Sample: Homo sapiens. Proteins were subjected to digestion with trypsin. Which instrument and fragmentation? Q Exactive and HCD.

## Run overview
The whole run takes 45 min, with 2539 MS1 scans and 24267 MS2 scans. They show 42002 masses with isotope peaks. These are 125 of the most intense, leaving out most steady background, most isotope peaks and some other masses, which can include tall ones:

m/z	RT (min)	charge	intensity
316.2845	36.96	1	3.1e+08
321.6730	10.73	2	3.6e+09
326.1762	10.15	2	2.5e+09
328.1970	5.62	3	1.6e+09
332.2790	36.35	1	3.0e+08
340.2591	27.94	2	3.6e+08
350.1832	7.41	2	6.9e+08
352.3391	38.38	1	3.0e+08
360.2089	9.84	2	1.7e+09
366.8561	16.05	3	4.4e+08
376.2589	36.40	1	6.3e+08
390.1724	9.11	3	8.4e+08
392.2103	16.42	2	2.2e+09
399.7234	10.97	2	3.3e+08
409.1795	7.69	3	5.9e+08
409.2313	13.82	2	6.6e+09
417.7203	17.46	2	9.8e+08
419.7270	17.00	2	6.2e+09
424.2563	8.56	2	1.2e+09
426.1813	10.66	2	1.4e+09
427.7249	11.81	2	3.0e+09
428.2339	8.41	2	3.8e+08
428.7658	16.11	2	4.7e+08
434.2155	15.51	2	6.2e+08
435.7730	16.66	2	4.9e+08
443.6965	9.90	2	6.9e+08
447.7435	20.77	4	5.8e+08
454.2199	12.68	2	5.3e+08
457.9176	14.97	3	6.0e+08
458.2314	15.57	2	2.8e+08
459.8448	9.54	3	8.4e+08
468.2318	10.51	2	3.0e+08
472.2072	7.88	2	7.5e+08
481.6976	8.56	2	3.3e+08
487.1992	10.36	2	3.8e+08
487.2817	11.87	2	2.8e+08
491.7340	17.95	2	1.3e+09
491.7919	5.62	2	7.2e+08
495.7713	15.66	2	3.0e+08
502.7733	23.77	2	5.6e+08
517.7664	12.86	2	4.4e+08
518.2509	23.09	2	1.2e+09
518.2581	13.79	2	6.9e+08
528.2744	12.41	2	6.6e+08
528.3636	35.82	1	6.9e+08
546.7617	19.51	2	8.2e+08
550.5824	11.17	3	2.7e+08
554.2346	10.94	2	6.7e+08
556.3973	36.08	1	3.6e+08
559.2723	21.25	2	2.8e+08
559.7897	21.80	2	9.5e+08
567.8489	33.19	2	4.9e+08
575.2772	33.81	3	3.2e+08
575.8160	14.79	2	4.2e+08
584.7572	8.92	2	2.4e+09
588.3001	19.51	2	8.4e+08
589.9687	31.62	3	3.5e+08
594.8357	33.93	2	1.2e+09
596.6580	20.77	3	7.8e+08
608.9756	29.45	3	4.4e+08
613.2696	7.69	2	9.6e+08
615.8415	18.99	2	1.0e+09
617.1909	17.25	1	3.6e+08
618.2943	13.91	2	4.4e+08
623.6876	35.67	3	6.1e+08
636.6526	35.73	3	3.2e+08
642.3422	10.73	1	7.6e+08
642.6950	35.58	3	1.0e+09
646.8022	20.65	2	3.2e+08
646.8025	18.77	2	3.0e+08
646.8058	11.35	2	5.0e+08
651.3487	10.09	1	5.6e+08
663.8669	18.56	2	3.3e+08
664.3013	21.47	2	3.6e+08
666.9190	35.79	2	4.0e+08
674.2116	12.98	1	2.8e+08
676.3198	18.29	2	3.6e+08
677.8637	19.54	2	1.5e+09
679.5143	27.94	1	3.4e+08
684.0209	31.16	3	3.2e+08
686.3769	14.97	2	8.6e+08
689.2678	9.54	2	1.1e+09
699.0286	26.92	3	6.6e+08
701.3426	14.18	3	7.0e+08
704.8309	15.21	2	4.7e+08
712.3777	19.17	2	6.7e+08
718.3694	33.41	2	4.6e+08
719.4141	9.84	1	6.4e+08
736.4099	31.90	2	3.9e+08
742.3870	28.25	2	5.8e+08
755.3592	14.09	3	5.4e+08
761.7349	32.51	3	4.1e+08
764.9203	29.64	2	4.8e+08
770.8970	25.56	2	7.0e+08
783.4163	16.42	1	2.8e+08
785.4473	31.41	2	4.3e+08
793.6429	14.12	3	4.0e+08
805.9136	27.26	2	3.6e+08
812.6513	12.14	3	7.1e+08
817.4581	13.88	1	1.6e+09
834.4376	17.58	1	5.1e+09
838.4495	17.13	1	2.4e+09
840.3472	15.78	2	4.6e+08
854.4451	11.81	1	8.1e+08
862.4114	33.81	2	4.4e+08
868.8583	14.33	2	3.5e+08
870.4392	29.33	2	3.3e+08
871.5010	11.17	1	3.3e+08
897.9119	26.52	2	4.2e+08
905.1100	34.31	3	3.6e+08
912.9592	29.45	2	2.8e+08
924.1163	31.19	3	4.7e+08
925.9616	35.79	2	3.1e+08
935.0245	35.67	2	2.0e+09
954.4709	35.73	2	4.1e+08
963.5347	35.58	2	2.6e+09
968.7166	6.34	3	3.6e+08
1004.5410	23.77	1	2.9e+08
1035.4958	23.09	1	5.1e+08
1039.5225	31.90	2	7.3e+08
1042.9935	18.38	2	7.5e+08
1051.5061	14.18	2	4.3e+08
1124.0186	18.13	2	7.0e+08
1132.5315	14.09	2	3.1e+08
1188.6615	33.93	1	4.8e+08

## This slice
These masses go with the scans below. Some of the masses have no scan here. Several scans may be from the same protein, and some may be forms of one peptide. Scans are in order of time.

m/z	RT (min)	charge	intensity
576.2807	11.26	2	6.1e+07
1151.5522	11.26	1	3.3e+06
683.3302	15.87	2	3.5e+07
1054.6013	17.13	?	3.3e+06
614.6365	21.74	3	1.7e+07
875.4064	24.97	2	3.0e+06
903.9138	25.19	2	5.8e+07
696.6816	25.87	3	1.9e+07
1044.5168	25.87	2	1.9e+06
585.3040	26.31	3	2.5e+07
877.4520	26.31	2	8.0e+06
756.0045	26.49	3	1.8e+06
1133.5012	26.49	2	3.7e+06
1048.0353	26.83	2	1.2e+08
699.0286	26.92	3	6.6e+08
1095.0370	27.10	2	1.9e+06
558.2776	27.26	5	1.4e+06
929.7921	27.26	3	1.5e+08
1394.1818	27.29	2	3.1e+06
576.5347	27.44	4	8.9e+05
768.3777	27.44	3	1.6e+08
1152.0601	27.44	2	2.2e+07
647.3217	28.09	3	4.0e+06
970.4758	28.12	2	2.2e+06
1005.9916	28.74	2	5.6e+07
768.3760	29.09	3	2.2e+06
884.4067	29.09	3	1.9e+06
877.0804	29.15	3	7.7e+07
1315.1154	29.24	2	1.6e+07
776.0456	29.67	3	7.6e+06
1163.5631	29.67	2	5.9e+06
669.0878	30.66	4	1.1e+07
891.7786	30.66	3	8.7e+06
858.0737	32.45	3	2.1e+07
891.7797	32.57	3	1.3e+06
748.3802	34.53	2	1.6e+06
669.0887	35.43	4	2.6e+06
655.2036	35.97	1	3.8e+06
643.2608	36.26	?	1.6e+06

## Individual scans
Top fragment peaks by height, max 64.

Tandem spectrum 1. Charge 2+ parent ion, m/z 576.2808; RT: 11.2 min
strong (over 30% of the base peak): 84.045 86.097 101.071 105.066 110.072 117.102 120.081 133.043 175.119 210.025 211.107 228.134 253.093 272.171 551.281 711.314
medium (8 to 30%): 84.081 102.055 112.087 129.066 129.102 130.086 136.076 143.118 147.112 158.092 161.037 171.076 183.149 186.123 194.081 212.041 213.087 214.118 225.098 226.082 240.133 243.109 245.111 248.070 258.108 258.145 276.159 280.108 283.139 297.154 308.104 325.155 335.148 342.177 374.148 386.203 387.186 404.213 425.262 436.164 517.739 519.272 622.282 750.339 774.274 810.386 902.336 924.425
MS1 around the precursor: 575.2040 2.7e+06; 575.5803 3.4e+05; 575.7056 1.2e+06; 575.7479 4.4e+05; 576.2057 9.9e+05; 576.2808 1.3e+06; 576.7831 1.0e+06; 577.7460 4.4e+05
Top hit: VQNVC(cam)FQEK
How sure: secure, 99%
From: Ribonuclease pancreatic (RNASE1, P07998)
Interpreted peaks:
147.112 → y1+
404.213 → y3+
551.281 → y4+
711.314 → y5+
810.386 → y6+
924.425 → y7+
228.134 → b2+
342.177 → b3+
129.102 → y1-H2O+
130.086 → y1-NH3+
258.145 → y2-H2O+
386.203 → y3-H2O+
387.186 → y3-NH3+
517.739 → y8-H2O++
211.107 → b2-NH3+
374.148 → int NVC(cam)
436.164 → int C(cam)FQ
84.045 → Imm-E-H2O
84.081 → Imm-K-NH3
101.071 → Imm-Q
102.055 → Imm-E
120.081 → Imm-F
133.043 → Imm-C(cam)

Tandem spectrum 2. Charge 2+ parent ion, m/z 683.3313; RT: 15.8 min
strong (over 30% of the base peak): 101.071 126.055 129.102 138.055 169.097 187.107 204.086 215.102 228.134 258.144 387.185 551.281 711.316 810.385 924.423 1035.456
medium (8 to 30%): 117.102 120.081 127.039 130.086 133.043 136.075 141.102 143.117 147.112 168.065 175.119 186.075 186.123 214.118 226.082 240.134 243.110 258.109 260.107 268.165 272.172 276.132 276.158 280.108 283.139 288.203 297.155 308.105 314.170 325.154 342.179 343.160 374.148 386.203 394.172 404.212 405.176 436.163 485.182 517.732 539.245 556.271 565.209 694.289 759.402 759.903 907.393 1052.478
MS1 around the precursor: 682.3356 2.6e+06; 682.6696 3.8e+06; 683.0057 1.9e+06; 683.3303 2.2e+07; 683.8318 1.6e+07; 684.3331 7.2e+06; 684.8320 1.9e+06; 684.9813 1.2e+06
Compared with scan 1, the neutral mass is about 214.10 Da heavier. Shared peaks include that scan's y1+, y3+, y4+, y5+, y6+ and y7+. Shifted by that mass: that scan's b3+ to 556.271 (b5+ here).
Top hit: VDVQNVC(cam)FQEK
How sure: secure, 99%
From: Ribonuclease pancreatic (RNASE1, P07998)
Interpreted peaks:
147.112 → y1+
276.158 → y2+
404.212 → y3+
551.281 → y4+
711.316 → y5+
810.385 → y6+
924.423 → y7+
1052.478 → y8+
215.102 → b2+
314.170 → b3+
556.271 → b5+
129.102 → y1-H2O+
130.086 → y1-NH3+
258.144 → y2-H2O+
386.203 → y3-H2O+
387.185 → y3-NH3+
694.289 → y5-NH3+
907.393 → y7-NH3+
1035.456 → y8-NH3+
539.245 → b5-NH3+
187.107 → a2+
186.123 → int NV-CO
214.118 → int NV
228.134 → int VQ
243.110 → int QN
258.109 → int QE
260.107 → int VC(cam)
276.132 → int FQ
308.105 → int C(cam)F
342.179 → int VQN
343.160 → int DVQ
374.148 → int NVC(cam)
405.176 → int FQE
436.163 → int C(cam)FQ
565.209 → int C(cam)FQE
101.071 → Imm-Q
120.081 → Imm-F
133.043 → Imm-C(cam)

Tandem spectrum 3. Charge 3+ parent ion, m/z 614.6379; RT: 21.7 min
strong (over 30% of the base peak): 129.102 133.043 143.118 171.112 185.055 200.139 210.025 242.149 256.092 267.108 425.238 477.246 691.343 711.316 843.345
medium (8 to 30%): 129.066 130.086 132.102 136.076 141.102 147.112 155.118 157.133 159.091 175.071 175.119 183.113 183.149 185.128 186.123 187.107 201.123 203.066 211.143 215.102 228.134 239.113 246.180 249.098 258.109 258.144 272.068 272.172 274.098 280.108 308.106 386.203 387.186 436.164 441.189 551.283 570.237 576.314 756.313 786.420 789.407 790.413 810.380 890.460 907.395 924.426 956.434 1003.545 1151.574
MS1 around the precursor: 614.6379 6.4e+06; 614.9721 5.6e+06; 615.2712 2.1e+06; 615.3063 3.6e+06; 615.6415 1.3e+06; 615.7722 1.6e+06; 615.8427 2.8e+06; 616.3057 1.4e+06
Compared with scan 2, this peptide measures about 476.24 Da heavier. Recurring here: scan 2's y1+, y4+, y5+, y6+ and y7+. Moved by the same mass: scan 2's b2+ to 691.343 (b6+ here), b3+ to 790.413 (b7+ here).
Top hit: HEPLVDVQNVC(cam)FQEK
How sure: secure, 99%
From: Ribonuclease pancreatic (RNASE1, P07998)
Interpreted peaks:
147.112 → y1+
551.283 → y4+
711.316 → y5+
810.380 → y6+
924.426 → y7+
267.108 → b2+
477.246 → b4+
576.314 → b5+
691.343 → b6+
790.413 → b7+
129.102 → y1-H2O+
130.086 → y1-NH3+
258.144 → y2-H2O+
386.203 → y3-H2O+
387.186 → y3-NH3+
907.395 → y7-NH3+
249.098 → b2-H2O+
239.113 → a2+
425.238 → int PLVD
436.164 → int C(cam)FQ
133.043 → Imm-C(cam)

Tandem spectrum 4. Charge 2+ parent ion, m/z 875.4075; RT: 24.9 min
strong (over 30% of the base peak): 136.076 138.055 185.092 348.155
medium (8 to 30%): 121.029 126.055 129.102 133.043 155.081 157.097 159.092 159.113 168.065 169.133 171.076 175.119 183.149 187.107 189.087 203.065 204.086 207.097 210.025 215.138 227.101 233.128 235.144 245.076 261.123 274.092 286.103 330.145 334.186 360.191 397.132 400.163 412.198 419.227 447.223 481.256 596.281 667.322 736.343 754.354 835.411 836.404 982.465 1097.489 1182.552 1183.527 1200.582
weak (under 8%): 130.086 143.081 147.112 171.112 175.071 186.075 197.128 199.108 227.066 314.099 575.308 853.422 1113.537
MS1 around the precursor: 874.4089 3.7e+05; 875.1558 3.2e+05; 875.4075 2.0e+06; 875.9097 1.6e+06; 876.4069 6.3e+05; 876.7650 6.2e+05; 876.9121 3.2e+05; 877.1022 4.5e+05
Top hit: SPYVPVHFDASVEDST
How sure: probable, 85%
Could also be: something else, outside chance, 15%
From: Ribonuclease pancreatic (RNASE1, P07998)
Interpreted peaks:
207.097 → y2+
185.092 → b2+
348.155 → b3+
447.223 → b4+
1113.537 → b10+
189.087 → y2-H2O+
330.145 → b3-H2O+
1182.552 → b11-H2O+
157.097 → a2+
419.227 → a4+
334.186 → int PVH
360.191 → int PYV
400.163 → int HFD
481.256 → int PVHF
596.281 → int PVHFD
667.322 → int PVHFDA
136.076 → Imm-Y

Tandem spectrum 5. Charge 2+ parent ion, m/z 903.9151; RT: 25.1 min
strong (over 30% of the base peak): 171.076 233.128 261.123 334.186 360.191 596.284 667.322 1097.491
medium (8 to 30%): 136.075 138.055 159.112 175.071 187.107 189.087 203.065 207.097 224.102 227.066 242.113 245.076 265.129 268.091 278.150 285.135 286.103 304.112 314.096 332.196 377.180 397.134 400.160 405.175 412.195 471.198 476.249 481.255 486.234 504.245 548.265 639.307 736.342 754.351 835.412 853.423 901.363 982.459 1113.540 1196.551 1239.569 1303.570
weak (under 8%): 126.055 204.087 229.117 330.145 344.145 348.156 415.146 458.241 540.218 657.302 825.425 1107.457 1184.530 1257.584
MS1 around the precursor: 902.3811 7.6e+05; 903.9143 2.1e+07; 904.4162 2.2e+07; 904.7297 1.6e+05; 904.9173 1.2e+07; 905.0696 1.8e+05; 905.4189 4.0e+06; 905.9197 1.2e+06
Compared with scan 4, this peptide measures about 57.02 Da heavier. The peaks in common include scan 4's y2+. Shifted by that mass: scan 4's b2+ to 242.113 (b3+ here), b3+ to 405.175 (b4+ here), b4+ to 504.245 (b5+ here).
Top hit: GSPYVPVHFDASVEDST
How sure: probable, 90%
From: Ribonuclease pancreatic (RNASE1, P07998)
Interpreted peaks:
207.097 → y2+
1107.457 → y10+
1303.570 → y12+
242.113 → b3+
405.175 → b4+
504.245 → b5+
1257.584 → b12+
189.087 → y2-H2O+
304.112 → y3-H2O+
224.102 → b3-H2O+
486.234 → b5-H2O+
1239.569 → b12-H2O+
377.180 → a4+
476.249 → a5+
136.075 → Imm-Y

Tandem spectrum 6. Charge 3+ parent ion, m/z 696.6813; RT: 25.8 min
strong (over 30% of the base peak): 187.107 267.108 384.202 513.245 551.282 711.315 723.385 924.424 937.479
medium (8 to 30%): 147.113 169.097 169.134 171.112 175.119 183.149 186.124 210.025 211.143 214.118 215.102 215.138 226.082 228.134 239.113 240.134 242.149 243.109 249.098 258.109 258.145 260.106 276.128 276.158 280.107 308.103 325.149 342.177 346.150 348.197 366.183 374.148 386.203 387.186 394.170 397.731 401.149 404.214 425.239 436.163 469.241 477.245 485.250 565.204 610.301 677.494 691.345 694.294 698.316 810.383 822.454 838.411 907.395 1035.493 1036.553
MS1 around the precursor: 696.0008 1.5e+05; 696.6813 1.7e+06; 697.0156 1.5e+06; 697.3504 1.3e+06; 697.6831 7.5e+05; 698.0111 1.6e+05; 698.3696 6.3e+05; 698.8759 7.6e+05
Against scan 3, this peptide measures about 246.13 Da heavier. Shared peaks include that scan's y1+, y4+, y5+, y6+ and y7+. Shifted by that mass: scan 3's b2+ to 513.245 (b4+ here), b4+ to 723.385 (b6+ here), b5+ to 822.454 (b7+ here), b6+ to 937.479 (b8+ here), b7+ to 1036.553 (b9+ here).
Top hit: FVHEPLVDVQNVC(cam)FQEK
How sure: secure, 99%
From: Ribonuclease pancreatic (RNASE1, P07998)
Interpreted peaks:
147.113 → y1+
276.158 → y2+
404.214 → y3+
551.282 → y4+
711.315 → y5+
810.383 → y6+
924.424 → y7+
384.202 → b3+
513.245 → b4+
610.301 → b5+
723.385 → b6+
822.454 → b7+
937.479 → b8+
469.241 → b8++
1036.553 → b9+
258.145 → y2-H2O+
386.203 → y3-H2O+
387.186 → y3-NH3+
694.294 → y5-NH3+
907.395 → y7-NH3+
485.250 → a4+
183.149 → int PL-CO
186.124 → int NV-CO
187.107 → int VD-CO
211.143 → int PL
214.118 → int NV
215.102 → int VD
228.134 → int VQ
239.113 → int HE-CO
243.109 → int QN
249.098 → int HE-H2O
258.109 → int QE
260.106 → int VC(cam)
267.108 → int HE
342.177 → int VQN
374.148 → int NVC(cam)
425.239 → int PLVD
436.163 → int C(cam)FQ
477.245 → int HEPL
565.204 → int C(cam)FQE

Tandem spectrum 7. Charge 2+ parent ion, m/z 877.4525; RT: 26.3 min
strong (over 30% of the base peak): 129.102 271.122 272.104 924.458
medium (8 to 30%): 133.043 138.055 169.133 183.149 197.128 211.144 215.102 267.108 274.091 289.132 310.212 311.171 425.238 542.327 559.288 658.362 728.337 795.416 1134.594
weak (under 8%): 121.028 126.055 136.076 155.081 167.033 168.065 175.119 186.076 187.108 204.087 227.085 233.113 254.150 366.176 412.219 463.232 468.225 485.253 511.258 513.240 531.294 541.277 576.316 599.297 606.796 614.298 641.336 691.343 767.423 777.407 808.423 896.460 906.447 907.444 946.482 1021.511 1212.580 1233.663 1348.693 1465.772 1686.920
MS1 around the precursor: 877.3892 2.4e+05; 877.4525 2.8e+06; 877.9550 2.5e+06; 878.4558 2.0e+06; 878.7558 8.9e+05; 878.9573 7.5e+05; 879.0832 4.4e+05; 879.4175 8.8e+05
Top hit: C(cam)KPVNTFVHEPLVDV
How sure: favoured, 80%
Could also be: something else, outside chance, 20%
From: Ribonuclease pancreatic (RNASE1, P07998), if the peptide is right
Interpreted peaks:
233.113 → y2+
542.327 → y5+
808.423 → y7+
1465.772 → y13+
289.132 → b2+
485.253 → b4+
599.297 → b5+
946.482 → b8+
1212.580 → b10+
606.796 → b10++
215.102 → y2-H2O+
271.122 → b2-H2O+
272.104 → b2-NH3+
468.225 → b4-NH3+
133.043 → a1+
310.212 → int PLV
311.171 → int PVN
366.176 → int VHE
412.219 → int PVNT
425.238 → int PLVD
463.232 → int VHEP
559.288 → int PVNTF

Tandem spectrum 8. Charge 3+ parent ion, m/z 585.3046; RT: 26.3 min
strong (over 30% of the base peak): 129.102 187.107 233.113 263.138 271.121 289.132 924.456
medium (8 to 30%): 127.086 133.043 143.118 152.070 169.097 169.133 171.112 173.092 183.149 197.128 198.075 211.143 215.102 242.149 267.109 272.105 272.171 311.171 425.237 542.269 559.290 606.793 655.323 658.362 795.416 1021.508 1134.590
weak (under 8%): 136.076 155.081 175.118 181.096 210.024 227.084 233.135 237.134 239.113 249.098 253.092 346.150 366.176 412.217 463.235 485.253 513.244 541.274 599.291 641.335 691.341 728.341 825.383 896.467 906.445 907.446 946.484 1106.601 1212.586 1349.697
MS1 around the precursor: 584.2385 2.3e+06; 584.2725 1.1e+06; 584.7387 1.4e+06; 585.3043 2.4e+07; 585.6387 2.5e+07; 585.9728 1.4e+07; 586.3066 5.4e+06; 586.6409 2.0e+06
Top hit: C(cam)KPVNTFVHEPLVDV
How sure: secure, 98%
From: Ribonuclease pancreatic (RNASE1, P07998)
Interpreted peaks:
233.113 → y2+
289.132 → b2+
485.253 → b4+
599.291 → b5+
946.484 → b8+
542.269 → b9++
1212.586 → b10+
606.793 → b10++
655.323 → b11++
215.102 → y2-H2O+
271.121 → b2-H2O+
272.105 → b2-NH3+
133.043 → a1+
311.171 → int PVN
366.176 → int VHE
412.217 → int PVNT
425.237 → int PLVD
513.244 → int FVHE
559.290 → int PVNTF

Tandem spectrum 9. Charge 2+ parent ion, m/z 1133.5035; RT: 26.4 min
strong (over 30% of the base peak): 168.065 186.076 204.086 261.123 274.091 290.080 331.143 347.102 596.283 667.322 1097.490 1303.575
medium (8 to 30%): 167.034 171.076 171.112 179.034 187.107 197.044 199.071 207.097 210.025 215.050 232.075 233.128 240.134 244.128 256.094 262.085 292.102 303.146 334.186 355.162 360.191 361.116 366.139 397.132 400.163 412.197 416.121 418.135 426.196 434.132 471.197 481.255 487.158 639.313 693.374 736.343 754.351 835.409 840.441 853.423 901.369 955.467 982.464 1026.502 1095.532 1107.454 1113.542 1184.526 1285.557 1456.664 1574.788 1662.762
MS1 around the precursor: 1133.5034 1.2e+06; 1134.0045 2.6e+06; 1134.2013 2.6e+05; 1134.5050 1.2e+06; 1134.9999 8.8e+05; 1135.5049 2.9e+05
Compared with scan 5, the neutral mass is about 459.18 Da heavier. Recurring here: that scan's y2+, y10+ and y12+.
Top hit: VAC(cam)EGSPYVPVHFDASVEDST
How sure: probable, 85%
Could also be: something else, outside chance, 15%
From: Ribonuclease pancreatic (RNASE1, P07998)
Interpreted peaks:
207.097 → y2+
1107.454 → y10+
1303.575 → y12+
1662.762 → y15+
171.112 → b2+
331.143 → b3+
1285.557 → y12-H2O+
303.146 → a3+

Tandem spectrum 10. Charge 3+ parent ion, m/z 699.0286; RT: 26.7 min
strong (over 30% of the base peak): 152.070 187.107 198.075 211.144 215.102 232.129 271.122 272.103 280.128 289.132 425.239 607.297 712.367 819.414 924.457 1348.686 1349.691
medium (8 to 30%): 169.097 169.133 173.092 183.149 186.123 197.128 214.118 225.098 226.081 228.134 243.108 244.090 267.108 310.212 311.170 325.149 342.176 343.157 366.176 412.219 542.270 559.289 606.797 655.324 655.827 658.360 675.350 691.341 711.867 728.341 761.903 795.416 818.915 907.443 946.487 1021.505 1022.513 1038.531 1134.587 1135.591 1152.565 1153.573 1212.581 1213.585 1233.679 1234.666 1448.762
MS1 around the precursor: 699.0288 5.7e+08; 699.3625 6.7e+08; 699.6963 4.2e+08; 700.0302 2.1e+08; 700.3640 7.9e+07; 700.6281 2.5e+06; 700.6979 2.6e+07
Against scan 8, this peptide measures about 341.17 Da heavier. Recurring here: that scan's b2+, b8+, b9++, b10+, b10++ and b11++.
Top hit: C(cam)KPVNTFVHEPLVDVQNV
How sure: probable, 90%
From: Ribonuclease pancreatic (RNASE1, P07998)
Interpreted peaks:
232.129 → y2+
289.132 → b2+
946.487 → b8+
542.270 → b9++
1212.581 → b10+
606.797 → b10++
655.324 → b11++
711.867 → b12++
818.915 → b14++
214.118 → y2-H2O+
215.102 → y2-NH3+
342.176 → y3-H2O+
343.157 → y3-NH3+
271.122 → b2-H2O+
272.103 → b2-NH3+
310.212 → int PLV
311.170 → int PVN
366.176 → int VHE
412.219 → int PVNT
425.239 → int PLVD
559.289 → int PVNTF
658.360 → int PVNTFV
655.827 → b11++ isotope
1213.585 → b10+ isotope

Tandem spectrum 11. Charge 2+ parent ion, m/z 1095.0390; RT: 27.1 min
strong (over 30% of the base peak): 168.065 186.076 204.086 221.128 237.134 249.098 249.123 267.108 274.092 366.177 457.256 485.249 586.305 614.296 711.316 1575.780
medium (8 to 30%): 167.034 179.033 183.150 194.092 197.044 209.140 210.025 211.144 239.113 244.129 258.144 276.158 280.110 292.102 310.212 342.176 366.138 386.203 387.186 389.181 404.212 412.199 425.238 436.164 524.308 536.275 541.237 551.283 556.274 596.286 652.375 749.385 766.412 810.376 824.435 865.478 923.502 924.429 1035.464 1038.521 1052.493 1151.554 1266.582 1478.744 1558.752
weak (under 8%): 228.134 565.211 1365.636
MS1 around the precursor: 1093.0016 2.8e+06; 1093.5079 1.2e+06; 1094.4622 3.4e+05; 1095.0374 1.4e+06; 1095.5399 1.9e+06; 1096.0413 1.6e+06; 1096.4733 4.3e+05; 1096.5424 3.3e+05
Compared with scan 6, the neutral mass is about 101.04 Da heavier. Shared peaks include scan 6's y2+, y3+, y4+, y5+, y6+ and y7+. Shifted by that mass: scan 6's b3+ to 485.249 (b4+ here), b4+ to 614.296 (b5+ here), b6+ to 824.435 (b7+ here), b7+ to 923.502 (b8+ here), b8+ to 1038.521 (b9+ here).
Top hit: TFVHEPLVDVQNVC(cam)FQEK
How sure: secure, 99%
From: Ribonuclease pancreatic (RNASE1, P07998)
Interpreted peaks:
276.158 → y2+
404.212 → y3+
551.283 → y4+
711.316 → y5+
810.376 → y6+
924.429 → y7+
1052.493 → y8+
1151.554 → y9+
1266.582 → y10+
1365.636 → y11+
1575.780 → y13+
249.123 → b2+
485.249 → b4+
614.296 → b5+
824.435 → b7+
923.502 → b8+
1038.521 → b9+
1478.744 → b13+
258.144 → y2-H2O+
386.203 → y3-H2O+
387.186 → y3-NH3+
1035.464 → y8-NH3+
1558.752 → y13-NH3+
596.286 → b5-H2O+
221.128 → a2+
457.256 → a4+
310.212 → int PLV
342.176 → int VQN
366.177 → int VHE
425.238 → int PLVD
436.164 → int C(cam)FQ
524.308 → int PLVDV
565.211 → int C(cam)FQE

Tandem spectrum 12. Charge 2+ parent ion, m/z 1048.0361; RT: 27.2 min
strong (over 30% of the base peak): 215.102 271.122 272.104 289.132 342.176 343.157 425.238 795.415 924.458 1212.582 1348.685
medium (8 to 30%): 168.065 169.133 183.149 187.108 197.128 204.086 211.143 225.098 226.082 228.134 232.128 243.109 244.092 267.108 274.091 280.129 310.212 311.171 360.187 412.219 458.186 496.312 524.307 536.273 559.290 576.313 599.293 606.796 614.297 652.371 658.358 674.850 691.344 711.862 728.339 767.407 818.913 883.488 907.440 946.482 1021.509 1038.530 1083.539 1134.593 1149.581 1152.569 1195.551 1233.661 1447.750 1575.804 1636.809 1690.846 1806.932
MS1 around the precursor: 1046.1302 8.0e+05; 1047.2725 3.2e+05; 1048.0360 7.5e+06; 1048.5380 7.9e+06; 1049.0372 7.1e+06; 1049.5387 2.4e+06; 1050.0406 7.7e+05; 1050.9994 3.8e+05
Same neutral mass as scan 10, in a different charge state and at about the same time. The peaks in common include that scan's b2+, b8+, b10+, b10++, b12++, b14++ and y2+.
Top hit: C(cam)KPVNTFVHEPLVDVQNV
How sure: secure, 99%
From: Ribonuclease pancreatic (RNASE1, P07998)
Interpreted peaks:
232.128 → y2+
360.187 → y3+
883.488 → y8+
1149.581 → y10+
1806.932 → y16+
289.132 → b2+
599.293 → b5+
946.482 → b8+
1083.539 → b9+
1212.582 → b10+
606.796 → b10++
711.862 → b12++
1636.809 → b14+
818.913 → b14++
215.102 → y2-NH3+
342.176 → y3-H2O+
343.157 → y3-NH3+
271.122 → b2-H2O+
272.104 → b2-NH3+
1195.551 → b10-NH3+
310.212 → int PLV
311.171 → int PVN
412.219 → int PVNT
425.238 → int PLVD
524.307 → int PLVDV
559.290 → int PVNTF
658.358 → int PVNTFV

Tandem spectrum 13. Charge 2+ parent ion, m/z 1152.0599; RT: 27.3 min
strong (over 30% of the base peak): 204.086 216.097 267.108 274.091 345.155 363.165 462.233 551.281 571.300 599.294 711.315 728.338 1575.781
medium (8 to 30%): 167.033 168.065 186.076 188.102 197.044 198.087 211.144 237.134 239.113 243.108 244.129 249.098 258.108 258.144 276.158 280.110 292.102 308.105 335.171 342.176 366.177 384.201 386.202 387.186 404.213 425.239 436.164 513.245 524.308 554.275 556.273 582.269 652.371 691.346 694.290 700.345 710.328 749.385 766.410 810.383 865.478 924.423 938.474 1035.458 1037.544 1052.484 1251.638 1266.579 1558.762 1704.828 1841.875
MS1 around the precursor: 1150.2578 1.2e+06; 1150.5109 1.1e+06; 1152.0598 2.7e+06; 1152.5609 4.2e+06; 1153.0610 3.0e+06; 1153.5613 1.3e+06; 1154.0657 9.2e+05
Relative to scan 11, this peptide measures about 114.04 Da heavier. Recurring here: scan 11's y3+, y4+, y5+, y6+, y7+, y8+, y10+ and y13+. Moved by the same mass: that scan's b2+ to 363.165 (b3+ here), b4+ to 599.294 (b5+ here), b5+ to 728.338 (b6+ here), b7+ to 938.474 (b8+ here), b8+ to 1037.544 (b9+ here).
Top hit: NTFVHEPLVDVQNVC(cam)FQEK
How sure: secure, 99%
From: Ribonuclease pancreatic (RNASE1, P07998)
Interpreted peaks:
276.158 → y2+
404.213 → y3+
551.281 → y4+
711.315 → y5+
810.383 → y6+
924.423 → y7+
1052.484 → y8+
1266.579 → y10+
1575.781 → y13+
1704.828 → y14+
1841.875 → y15+
216.097 → b2+
363.165 → b3+
462.233 → b4+
599.294 → b5+
728.338 → b6+
938.474 → b8+
1037.544 → b9+
1251.638 → b11+
258.144 → y2-H2O+
386.202 → y3-H2O+
387.186 → y3-NH3+
694.290 → y5-NH3+
1035.458 → y8-NH3+
1558.762 → y13-NH3+
198.087 → b2-H2O+
345.155 → b3-H2O+
582.269 → b5-NH3+
710.328 → b6-H2O+
188.102 → a2+
335.171 → a3+
571.300 → a5+
700.345 → a6+
211.144 → int PL
237.134 → int VH
239.113 → int HE-CO
243.108 → int QN
249.098 → int HE-H2O
258.108 → int QE
267.108 → int HE
280.110 → int C(cam)F-CO
308.105 → int C(cam)F
342.176 → int VQN
366.177 → int VHE
384.201 → int FVH
425.239 → int PLVD
436.164 → int C(cam)FQ
513.245 → int FVHE
524.308 → int PLVDV
652.371 → int PLVDVQ

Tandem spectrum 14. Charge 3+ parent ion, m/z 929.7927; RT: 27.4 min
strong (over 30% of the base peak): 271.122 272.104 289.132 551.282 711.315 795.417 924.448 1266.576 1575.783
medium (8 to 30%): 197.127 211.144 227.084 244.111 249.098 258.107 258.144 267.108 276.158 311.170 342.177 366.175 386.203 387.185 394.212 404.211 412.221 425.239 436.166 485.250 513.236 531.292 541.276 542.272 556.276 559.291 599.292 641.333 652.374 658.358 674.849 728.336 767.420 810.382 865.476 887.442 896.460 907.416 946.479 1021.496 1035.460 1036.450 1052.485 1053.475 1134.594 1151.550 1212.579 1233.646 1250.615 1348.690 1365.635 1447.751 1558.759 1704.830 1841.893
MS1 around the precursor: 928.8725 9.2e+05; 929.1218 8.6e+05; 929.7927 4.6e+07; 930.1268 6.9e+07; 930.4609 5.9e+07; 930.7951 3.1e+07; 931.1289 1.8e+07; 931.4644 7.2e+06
Compared with scan 13, this peptide measures about 484.25 Da heavier. Shared peaks include scan 13's y4+, y5+, y6+, y8+, y10+, y13+, y14+ and y15+. Moved by the same mass: that scan's b4+ to 946.479 (b8+ here), b6+ to 1212.579 (b10+ here).
Top hit: C(cam)KPVNTFVHEPLVDVQNVC(cam)FQEK
How sure: secure, 99%
From: Ribonuclease pancreatic (RNASE1, P07998)
Interpreted peaks:
276.158 → y2+
404.211 → y3+
551.282 → y4+
711.315 → y5+
810.382 → y6+
1052.485 → y8+
1151.550 → y9+
1266.576 → y10+
1365.635 → y11+
1575.783 → y13+
1704.830 → y14+
1841.893 → y15+
289.132 → b2+
485.250 → b4+
599.292 → b5+
946.479 → b8+
542.272 → b9++
1212.579 → b10+
258.144 → y2-H2O+
386.203 → y3-H2O+
387.185 → y3-NH3+
1035.460 → y8-NH3+
1558.759 → y13-NH3+
271.122 → b2-H2O+
272.104 → b2-NH3+
197.127 → int PV
211.144 → int PL
249.098 → int HE-H2O
258.107 → int QE
267.108 → int HE
311.170 → int PVN
342.177 → int VQN
366.175 → int VHE
412.221 → int PVNT
425.239 → int PLVD
436.166 → int C(cam)FQ
559.291 → int PVNTF
658.358 → int PVNTFV

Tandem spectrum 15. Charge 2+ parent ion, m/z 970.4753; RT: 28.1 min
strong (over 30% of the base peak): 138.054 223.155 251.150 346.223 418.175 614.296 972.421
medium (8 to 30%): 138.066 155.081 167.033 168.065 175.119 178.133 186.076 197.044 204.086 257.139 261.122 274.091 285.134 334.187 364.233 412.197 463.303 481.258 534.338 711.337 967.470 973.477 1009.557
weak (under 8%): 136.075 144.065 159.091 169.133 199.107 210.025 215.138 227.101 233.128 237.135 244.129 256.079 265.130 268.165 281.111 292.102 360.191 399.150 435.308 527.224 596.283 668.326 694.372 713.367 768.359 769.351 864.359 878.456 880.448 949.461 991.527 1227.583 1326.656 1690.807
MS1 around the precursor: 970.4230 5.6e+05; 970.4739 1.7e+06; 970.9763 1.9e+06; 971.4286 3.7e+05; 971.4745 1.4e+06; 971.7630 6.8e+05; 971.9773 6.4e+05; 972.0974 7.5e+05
Top hit: HIIVAC(cam)EGSPYVPVHFD
How sure: secure, 99%
From: Ribonuclease pancreatic (RNASE1, P07998)
Interpreted peaks:
281.111 → y2+
418.175 → y3+
614.296 → y5+
713.367 → y6+
973.477 → y8+
251.150 → b2+
364.233 → b3+
463.303 → b4+
534.338 → b5+
694.372 → b6+
880.448 → b8+
967.470 → b9+
1227.583 → b11+
1326.656 → b12+
596.283 → y5-H2O+
346.223 → b3-H2O+
949.461 → b9-H2O+
223.155 → a2+
435.308 → a4+
233.128 → int PY-CO
237.135 → int VH
257.139 → int HF-CO
261.122 → int PY
285.134 → int HF
334.187 → int PVH
360.191 → int PYV
481.258 → int PVHF
136.075 → Imm-Y

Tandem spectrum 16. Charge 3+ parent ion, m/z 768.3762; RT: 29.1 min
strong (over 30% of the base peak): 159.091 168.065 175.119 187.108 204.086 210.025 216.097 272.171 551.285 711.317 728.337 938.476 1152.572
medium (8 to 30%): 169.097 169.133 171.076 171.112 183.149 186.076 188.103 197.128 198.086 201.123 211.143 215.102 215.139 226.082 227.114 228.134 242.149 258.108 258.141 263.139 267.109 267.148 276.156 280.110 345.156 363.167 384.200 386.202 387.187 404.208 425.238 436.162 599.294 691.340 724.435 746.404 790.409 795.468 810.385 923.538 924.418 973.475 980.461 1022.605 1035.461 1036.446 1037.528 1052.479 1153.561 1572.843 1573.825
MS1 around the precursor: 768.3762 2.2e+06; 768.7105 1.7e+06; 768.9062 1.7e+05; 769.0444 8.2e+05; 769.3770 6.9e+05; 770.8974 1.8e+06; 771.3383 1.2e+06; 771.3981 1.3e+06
Same neutral mass as scan 13, in a different charge state, but 2 min later. Recurring here: that scan's b9+, y2+, y3+, y4+, y5+, y6+, y7+ and y8+.
Top hit: NTFVHEPLVDVQNVC(cam)FQEK
How sure: secure, 99%
From: Ribonuclease pancreatic (RNASE1, P07998)
Interpreted peaks:
276.156 → y2+
404.208 → y3+
551.285 → y4+
711.317 → y5+
810.385 → y6+
924.418 → y7+
1052.479 → y8+
216.097 → b2+
363.167 → b3+
599.294 → b5+
728.337 → b6+
938.476 → b8+
1037.528 → b9+
1152.572 → b10+
258.141 → y2-H2O+
386.202 → y3-H2O+
387.187 → y3-NH3+
1035.461 → y8-NH3+
198.086 → b2-H2O+
345.156 → b3-H2O+
188.103 → a2+
425.238 → int PLVD

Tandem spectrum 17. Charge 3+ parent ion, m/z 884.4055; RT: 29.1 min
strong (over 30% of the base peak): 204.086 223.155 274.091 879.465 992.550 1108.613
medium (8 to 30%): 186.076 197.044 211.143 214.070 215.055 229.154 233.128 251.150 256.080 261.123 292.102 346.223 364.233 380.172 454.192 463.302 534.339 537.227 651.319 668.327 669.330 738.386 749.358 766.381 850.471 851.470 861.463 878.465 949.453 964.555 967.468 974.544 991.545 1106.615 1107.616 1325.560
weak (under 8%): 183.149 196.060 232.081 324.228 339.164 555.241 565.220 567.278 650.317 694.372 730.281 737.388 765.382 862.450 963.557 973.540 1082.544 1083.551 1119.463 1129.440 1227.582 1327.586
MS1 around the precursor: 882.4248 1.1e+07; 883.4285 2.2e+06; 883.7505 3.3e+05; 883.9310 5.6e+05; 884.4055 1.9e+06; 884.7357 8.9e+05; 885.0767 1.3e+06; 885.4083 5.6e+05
Top hit: HIIVAC(cam)EGSPYVPVHFDASVEDST, carrying a sodium ion in place of a proton (+21.982 Da) at an undetermined site
How sure: uncertain, 40%
Could also be: something else, uncertain, 60%
From: Ribonuclease pancreatic (RNASE1, P07998), if the peptide is right
Interpreted peaks:
730.281 → y7+
1129.440 → y10+
565.220 → y10++
1325.560 → y12+
251.150 → b2+
364.233 → b3+
463.302 → b4+
534.339 → b5+
694.372 → b6+
967.468 → b9+
1227.582 → b11+
346.223 → b3-H2O+
949.453 → b9-H2O+
223.155 → a2+

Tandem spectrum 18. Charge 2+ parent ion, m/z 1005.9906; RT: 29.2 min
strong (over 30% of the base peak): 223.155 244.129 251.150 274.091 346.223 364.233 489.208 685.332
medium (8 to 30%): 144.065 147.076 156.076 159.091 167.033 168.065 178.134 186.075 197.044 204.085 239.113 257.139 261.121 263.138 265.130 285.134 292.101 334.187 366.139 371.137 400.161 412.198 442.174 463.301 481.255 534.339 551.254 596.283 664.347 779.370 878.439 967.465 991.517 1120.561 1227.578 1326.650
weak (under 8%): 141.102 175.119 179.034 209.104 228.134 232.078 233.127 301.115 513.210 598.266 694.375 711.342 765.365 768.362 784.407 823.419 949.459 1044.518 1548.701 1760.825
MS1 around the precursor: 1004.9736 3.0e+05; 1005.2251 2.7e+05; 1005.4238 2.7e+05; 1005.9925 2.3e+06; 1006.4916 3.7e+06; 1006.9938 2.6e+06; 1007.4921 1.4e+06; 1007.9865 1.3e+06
Compared with scan 15, this peptide measures about 71.03 Da heavier. Recurring here: scan 15's b2+, b3+, b4+, b5+, b6+, b9+, b11+ and b12+. Shifted by that mass: scan 15's y3+ to 489.208 (y4+ here), y5+ to 685.332 (y6+ here), y6+ to 784.407 (y7+ here), y8+ to 1044.518 (y9+ here).
Top hit: HIIVAC(cam)EGSPYVPVHFDA
How sure: secure, 99%
From: Ribonuclease pancreatic (RNASE1, P07998)
Interpreted peaks:
489.208 → y4+
685.332 → y6+
784.407 → y7+
1044.518 → y9+
1760.825 → y16+
251.150 → b2+
364.233 → b3+
463.301 → b4+
534.339 → b5+
694.375 → b6+
823.419 → b7+
967.465 → b9+
1227.578 → b11+
1326.650 → b12+
346.223 → b3-H2O+
949.459 → b9-H2O+
223.155 → a2+
233.127 → int PY-CO
257.139 → int HF-CO
261.121 → int PY
263.138 → int YV
285.134 → int HF
334.187 → int PVH
400.161 → int HFD
481.255 → int PVHF
596.283 → int PVHFD

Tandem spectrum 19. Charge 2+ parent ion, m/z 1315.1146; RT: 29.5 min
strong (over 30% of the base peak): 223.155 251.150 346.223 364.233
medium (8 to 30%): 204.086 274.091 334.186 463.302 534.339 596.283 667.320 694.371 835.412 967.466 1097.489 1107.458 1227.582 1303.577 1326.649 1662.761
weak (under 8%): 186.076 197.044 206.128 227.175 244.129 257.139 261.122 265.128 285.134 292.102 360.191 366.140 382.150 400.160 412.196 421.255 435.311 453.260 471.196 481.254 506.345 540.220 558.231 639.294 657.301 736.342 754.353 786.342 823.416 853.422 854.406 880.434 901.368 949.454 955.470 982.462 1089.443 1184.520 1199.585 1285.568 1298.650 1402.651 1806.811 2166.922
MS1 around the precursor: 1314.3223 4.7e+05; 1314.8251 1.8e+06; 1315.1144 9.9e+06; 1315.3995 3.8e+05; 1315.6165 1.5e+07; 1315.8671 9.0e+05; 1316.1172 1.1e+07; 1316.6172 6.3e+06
Against scan 9, the neutral mass is about 363.22 Da heavier. Shared peaks include that scan's y10+, y12+ and y15+. Shifted by that mass: scan 9's b2+ to 534.339 (b5+ here), b3+ to 694.371 (b6+ here).
Top hit: HIIVAC(cam)EGSPYVPVHFDASVEDST
How sure: probable, 90%
From: Ribonuclease pancreatic (RNASE1, P07998)
Interpreted peaks:
1107.458 → y10+
1303.577 → y12+
1402.651 → y13+
1662.761 → y15+
1806.811 → y17+
2166.922 → y20+
251.150 → b2+
364.233 → b3+
463.302 → b4+
534.339 → b5+
694.371 → b6+
823.416 → b7+
880.434 → b8+
967.466 → b9+
1227.582 → b11+
1326.649 → b12+
1089.443 → y10-H2O+
1285.568 → y12-H2O+
346.223 → b3-H2O+
949.454 → b9-H2O+
223.155 → a2+
506.345 → a5+
1199.585 → a11+
1298.650 → a12+
227.175 → int II
257.139 → int HF-CO
261.122 → int PY
285.134 → int HF
334.186 → int PVH
360.191 → int PYV
400.160 → int HFD
471.196 → int HFDA
481.254 → int PVHF
596.283 → int PVHFD
667.320 → int PVHFDA

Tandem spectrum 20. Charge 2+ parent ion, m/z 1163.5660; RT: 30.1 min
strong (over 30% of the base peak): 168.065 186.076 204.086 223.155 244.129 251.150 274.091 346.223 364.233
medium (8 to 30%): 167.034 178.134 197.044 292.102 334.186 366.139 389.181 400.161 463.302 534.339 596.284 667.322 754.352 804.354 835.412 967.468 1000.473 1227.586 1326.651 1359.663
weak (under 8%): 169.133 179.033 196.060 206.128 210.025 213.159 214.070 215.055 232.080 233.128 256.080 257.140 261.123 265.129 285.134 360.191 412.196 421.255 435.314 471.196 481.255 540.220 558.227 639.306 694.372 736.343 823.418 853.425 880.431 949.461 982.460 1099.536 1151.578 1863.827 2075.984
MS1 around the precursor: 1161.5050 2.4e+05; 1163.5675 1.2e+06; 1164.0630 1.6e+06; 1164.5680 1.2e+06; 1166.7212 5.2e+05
Against scan 19, this peptide measures about 303.10 Da lighter. Recurring here: that scan's b4+, b5+, b6+, b7+, b8+, b9+, b11+ and b12+. Moved by the same mass: that scan's y10+ to 804.354 (y7+ here), y12+ to 1000.473 (y9+ here), y13+ to 1099.536 (y10+ here), y15+ to 1359.663 (y12+ here), y20+ to 1863.827 (y17+ here).
Top hit: HIIVAC(cam)EGSPYVPVHFDASVE
How sure: secure, 99%
From: Ribonuclease pancreatic (RNASE1, P07998)
Interpreted peaks:
804.354 → y7+
1000.473 → y9+
1099.536 → y10+
1359.663 → y12+
1863.827 → y17+
2075.984 → y19+
251.150 → b2+
364.233 → b3+
463.302 → b4+
534.339 → b5+
694.372 → b6+
823.418 → b7+
880.431 → b8+
967.468 → b9+
1227.586 → b11+
1326.651 → b12+
982.460 → y9-H2O+
346.223 → b3-H2O+
949.461 → b9-H2O+
223.155 → a2+
213.159 → int IV
233.128 → int PY-CO
257.140 → int HF-CO
261.123 → int PY
285.134 → int HF
334.186 → int PVH
360.191 → int PYV
400.161 → int HFD
471.196 → int HFDA
481.255 → int PVHF
596.284 → int PVHFD
667.322 → int PVHFDA

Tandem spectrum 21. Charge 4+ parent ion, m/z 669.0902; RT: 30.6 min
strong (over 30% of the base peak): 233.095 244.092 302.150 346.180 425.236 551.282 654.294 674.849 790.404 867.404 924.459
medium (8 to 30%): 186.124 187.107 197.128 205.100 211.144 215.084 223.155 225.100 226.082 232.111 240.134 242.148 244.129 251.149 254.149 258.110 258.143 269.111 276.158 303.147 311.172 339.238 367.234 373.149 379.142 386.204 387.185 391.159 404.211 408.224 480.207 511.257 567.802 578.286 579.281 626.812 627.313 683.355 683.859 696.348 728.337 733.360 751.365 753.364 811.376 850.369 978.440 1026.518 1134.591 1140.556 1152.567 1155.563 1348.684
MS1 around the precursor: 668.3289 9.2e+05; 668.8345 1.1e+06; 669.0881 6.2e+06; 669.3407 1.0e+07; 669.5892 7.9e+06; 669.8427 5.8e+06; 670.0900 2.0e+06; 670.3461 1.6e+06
Relative to scan 14, this peptide measures about 114.02 Da lighter. The peaks in common include scan 14's y2+, y3+ and y4+.
Top hit: CKPVNTFVHEPLVDVQNVCFQEK
How sure: secure, 99%
From: Ribonuclease pancreatic (RNASE1, P07998)
Interpreted peaks:
276.158 → y2+
404.211 → y3+
551.282 → y4+
654.294 → y5+
753.364 → y6+
867.404 → y7+
232.111 → b2+
790.404 → b7+
1026.518 → b9+
1155.563 → b10+
578.286 → b10++
626.812 → b11++
683.355 → b12++
258.143 → y2-H2O+
386.204 → y3-H2O+
387.185 → y3-NH3+
850.369 → y7-NH3+
978.440 → y8-NH3+
751.365 → y13-NH3++
215.084 → b2-NH3+
1348.684 → b12-NH3+
674.849 → b12-NH3++
197.128 → int PV
211.144 → int PL
258.110 → int QE
311.172 → int PVN
379.142 → int CFQ
627.313 → b11++ isotope
683.859 → b12++ isotope

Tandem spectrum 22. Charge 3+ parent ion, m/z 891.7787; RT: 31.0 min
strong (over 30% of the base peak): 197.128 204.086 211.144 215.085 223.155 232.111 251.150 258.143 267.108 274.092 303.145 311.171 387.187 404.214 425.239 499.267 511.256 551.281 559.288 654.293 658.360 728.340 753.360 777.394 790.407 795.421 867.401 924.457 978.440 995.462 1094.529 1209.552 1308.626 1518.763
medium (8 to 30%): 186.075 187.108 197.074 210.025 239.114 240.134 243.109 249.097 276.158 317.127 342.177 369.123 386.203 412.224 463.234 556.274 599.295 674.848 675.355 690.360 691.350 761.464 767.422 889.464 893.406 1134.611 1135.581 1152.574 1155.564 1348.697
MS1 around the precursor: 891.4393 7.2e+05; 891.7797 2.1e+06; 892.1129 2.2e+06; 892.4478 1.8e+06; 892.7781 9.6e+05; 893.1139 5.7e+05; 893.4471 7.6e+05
The same neutral mass as scan 21, in a different charge state and at about the same time. Shared peaks include scan 21's b2+, b10+, y2+, y3+, y4+, y5+, y6+ and y7+.
Top hit: CKPVNTFVHEPLVDVQNVCFQEK
How sure: secure, 99%
From: Ribonuclease pancreatic (RNASE1, P07998)
Interpreted peaks:
276.158 → y2+
404.214 → y3+
551.281 → y4+
654.293 → y5+
753.360 → y6+
867.401 → y7+
995.462 → y8+
1094.529 → y9+
1209.552 → y10+
1308.626 → y11+
1518.763 → y13+
232.111 → b2+
889.464 → b8+
1155.564 → b10+
258.143 → y2-H2O+
386.203 → y3-H2O+
387.187 → y3-NH3+
978.440 → y8-NH3+
215.085 → b2-NH3+
674.848 → b12-NH3++
197.128 → int PV
211.144 → int PL
239.114 → int HE-CO
243.109 → int QN
249.097 → int HE-H2O
267.108 → int HE
311.171 → int PVN
317.127 → int NVC
342.177 → int VQN
425.239 → int PLVD
559.288 → int PVNTF
658.360 → int PVNTFV
675.355 → b12-NH3++ isotope

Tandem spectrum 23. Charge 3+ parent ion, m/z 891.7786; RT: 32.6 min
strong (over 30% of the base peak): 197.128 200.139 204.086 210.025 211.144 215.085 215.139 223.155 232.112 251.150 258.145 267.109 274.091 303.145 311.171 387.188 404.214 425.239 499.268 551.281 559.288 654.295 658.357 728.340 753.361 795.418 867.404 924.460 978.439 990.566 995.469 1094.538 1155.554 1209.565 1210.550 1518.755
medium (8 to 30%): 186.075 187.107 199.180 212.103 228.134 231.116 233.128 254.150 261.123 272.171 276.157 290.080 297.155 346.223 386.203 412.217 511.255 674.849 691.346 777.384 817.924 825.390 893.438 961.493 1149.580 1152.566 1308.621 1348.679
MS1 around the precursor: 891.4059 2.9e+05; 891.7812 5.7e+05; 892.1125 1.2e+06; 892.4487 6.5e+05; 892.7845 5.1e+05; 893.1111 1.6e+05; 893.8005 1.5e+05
Same precursor as scan 22, but 2 min later. Recurring here: scan 22's y5+, y6+, y7+, y8+, y9+, y10+, y11+ and y13+.
Top hit: CKPVNTFVHEPLVDVQNVCFQEK
How sure: secure, 99%
From: Ribonuclease pancreatic (RNASE1, P07998)
Interpreted peaks:
276.157 → y2+
404.214 → y3+
551.281 → y4+
654.295 → y5+
753.361 → y6+
867.404 → y7+
995.469 → y8+
1094.538 → y9+
1209.565 → y10+
1308.621 → y11+
1518.755 → y13+
232.112 → b2+
1155.554 → b10+
258.145 → y2-H2O+
386.203 → y3-H2O+
387.188 → y3-NH3+
978.439 → y8-NH3+
215.085 → b2-NH3+
1348.679 → b12-NH3+
674.849 → b12-NH3++
311.171 → int PVN
412.217 → int PVNT
425.239 → int PLVD
559.288 → int PVNTF
658.357 → int PVNTFV

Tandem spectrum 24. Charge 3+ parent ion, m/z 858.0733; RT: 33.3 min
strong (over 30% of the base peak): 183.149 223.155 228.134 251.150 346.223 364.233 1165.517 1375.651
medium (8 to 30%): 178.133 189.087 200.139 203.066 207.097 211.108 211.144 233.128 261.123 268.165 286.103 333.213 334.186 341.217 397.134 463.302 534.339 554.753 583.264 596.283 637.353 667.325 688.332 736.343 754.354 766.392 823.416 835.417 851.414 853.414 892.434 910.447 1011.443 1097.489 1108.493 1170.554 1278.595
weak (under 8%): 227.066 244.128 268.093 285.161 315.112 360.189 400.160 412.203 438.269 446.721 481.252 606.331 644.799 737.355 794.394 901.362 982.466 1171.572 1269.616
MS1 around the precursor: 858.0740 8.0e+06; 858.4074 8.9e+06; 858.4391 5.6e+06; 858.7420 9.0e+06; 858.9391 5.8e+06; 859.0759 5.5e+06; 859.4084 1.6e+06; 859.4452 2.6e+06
Against scan 19, the neutral mass is about 57.02 Da lighter. Recurring here: that scan's b2+, b3+, b4+ and b5+. Shifted by that mass: that scan's b6+ to 637.353, b7+ to 766.392, b8+ to 823.416, b9+ to 910.447, b11+ to 1170.554.
Top hit: HIIVACEGSPYVPVHFDASVEDST
How sure: probable, 90%
From: Ribonuclease pancreatic (RNASE1, P07998)
Interpreted peaks:
207.097 → y2+
251.150 → b2+
364.233 → b3+
463.302 → b4+
534.339 → b5+
637.353 → b6+
766.392 → b7+
823.416 → b8+
412.203 → b8++
910.447 → b9+
1170.554 → b11+
1269.616 → b12+
189.087 → y2-H2O+
346.223 → b3-H2O+
892.434 → b9-H2O+
446.721 → b9-H2O++
223.155 → a2+
334.186 → int PVH
360.189 → int PYV
400.160 → int HFD
481.252 → int PVHF
596.283 → int PVHFD

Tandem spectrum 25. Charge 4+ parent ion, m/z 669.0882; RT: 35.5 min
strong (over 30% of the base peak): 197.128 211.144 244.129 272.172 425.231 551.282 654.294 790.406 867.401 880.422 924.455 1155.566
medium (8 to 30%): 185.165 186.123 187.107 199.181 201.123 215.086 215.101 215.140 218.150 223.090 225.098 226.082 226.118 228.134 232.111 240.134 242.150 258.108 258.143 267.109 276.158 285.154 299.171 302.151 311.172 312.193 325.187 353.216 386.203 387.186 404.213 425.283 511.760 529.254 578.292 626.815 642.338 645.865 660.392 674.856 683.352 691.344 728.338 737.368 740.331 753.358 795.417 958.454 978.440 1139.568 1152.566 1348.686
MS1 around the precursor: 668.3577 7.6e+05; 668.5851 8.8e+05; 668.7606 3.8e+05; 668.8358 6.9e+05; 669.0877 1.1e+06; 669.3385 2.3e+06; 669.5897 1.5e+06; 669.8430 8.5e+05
The same precursor as scan 21, but 5 min later. The peaks in common include that scan's b11++, b12++, y2+, y3+, y4+, y5+, y6+ and y7+.
Top hit: CKPVNTFVHEPLVDVQNVCFQEK
How sure: secure, 99%
From: Ribonuclease pancreatic (RNASE1, P07998)
Interpreted peaks:
276.158 → y2+
404.213 → y3+
551.282 → y4+
654.294 → y5+
753.358 → y6+
867.401 → y7+
232.111 → b2+
790.406 → b7+
1155.566 → b10+
578.292 → b10++
626.815 → b11++
683.352 → b12++
258.143 → y2-H2O+
386.203 → y3-H2O+
387.186 → y3-NH3+
978.440 → y8-NH3+
215.086 → b2-NH3+
1348.686 → b12-NH3+
311.172 → int PVN

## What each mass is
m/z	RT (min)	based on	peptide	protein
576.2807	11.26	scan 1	VQNVC(cam)FQEK	RNASE1
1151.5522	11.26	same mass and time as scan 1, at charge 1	VQNVC(cam)FQEK	RNASE1
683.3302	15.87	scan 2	VDVQNVC(cam)FQEK	RNASE1
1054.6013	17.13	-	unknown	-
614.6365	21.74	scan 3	HEPLVDVQNVC(cam)FQEK	RNASE1
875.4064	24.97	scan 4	SPYVPVHFDASVEDST	RNASE1
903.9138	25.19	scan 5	GSPYVPVHFDASVEDST	RNASE1
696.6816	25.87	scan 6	FVHEPLVDVQNVC(cam)FQEK	RNASE1
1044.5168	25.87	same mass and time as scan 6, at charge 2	FVHEPLVDVQNVC(cam)FQEK	RNASE1
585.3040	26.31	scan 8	C(cam)KPVNTFVHEPLVDV	RNASE1
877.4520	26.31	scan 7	C(cam)KPVNTFVHEPLVDV (uncertain)	RNASE1, if the peptide is right
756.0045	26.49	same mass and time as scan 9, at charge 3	VAC(cam)EGSPYVPVHFDASVEDST	RNASE1
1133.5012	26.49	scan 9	VAC(cam)EGSPYVPVHFDASVEDST	RNASE1
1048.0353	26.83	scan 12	C(cam)KPVNTFVHEPLVDVQNV	RNASE1
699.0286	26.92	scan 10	C(cam)KPVNTFVHEPLVDVQNV	RNASE1
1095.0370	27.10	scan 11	TFVHEPLVDVQNVC(cam)FQEK	RNASE1
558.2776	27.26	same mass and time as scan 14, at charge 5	C(cam)KPVNTFVHEPLVDVQNVC(cam)FQEK	RNASE1
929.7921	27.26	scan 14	C(cam)KPVNTFVHEPLVDVQNVC(cam)FQEK	RNASE1
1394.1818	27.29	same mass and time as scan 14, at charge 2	C(cam)KPVNTFVHEPLVDVQNVC(cam)FQEK	RNASE1
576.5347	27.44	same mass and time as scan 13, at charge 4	NTFVHEPLVDVQNVC(cam)FQEK	RNASE1
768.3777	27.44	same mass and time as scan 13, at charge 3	NTFVHEPLVDVQNVC(cam)FQEK	RNASE1
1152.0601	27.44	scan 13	NTFVHEPLVDVQNVC(cam)FQEK	RNASE1
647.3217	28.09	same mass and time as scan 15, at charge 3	HIIVAC(cam)EGSPYVPVHFD	RNASE1
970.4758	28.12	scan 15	HIIVAC(cam)EGSPYVPVHFD	RNASE1
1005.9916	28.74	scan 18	HIIVAC(cam)EGSPYVPVHFDA	RNASE1
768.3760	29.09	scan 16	NTFVHEPLVDVQNVC(cam)FQEK	RNASE1
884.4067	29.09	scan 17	HIIVAC(cam)EGSPYVPVHFDASVEDST and a sodium ion in place of a proton (+21.982 Da), position not fixed by the fragments (only a guess)	RNASE1, if the peptide is right
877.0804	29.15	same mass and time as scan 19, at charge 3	HIIVAC(cam)EGSPYVPVHFDASVEDST	RNASE1
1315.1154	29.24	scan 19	HIIVAC(cam)EGSPYVPVHFDASVEDST	RNASE1
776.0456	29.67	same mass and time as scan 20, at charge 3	HIIVAC(cam)EGSPYVPVHFDASVE	RNASE1
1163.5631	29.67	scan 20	HIIVAC(cam)EGSPYVPVHFDASVE	RNASE1
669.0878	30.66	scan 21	CKPVNTFVHEPLVDVQNVCFQEK	RNASE1
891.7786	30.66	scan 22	CKPVNTFVHEPLVDVQNVCFQEK	RNASE1
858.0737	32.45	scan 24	HIIVACEGSPYVPVHFDASVEDST	RNASE1
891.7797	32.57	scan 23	CKPVNTFVHEPLVDVQNVCFQEK	RNASE1
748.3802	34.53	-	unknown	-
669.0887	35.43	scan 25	CKPVNTFVHEPLVDVQNVCFQEK	RNASE1
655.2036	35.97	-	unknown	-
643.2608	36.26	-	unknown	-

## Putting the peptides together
- Scans 1, 2, 3, 4, 5, 6, 8, 9, 10, 11, 12, 13, 14, 15, 16, 18, 19, 20, 21, 22, 23, 24 and 25: 16 peptides of Ribonuclease pancreatic (RNASE1, P07998). These scans cover residues 68-90 and 133-156 of its 156 residues. Scans 7 and 17 may belong here too.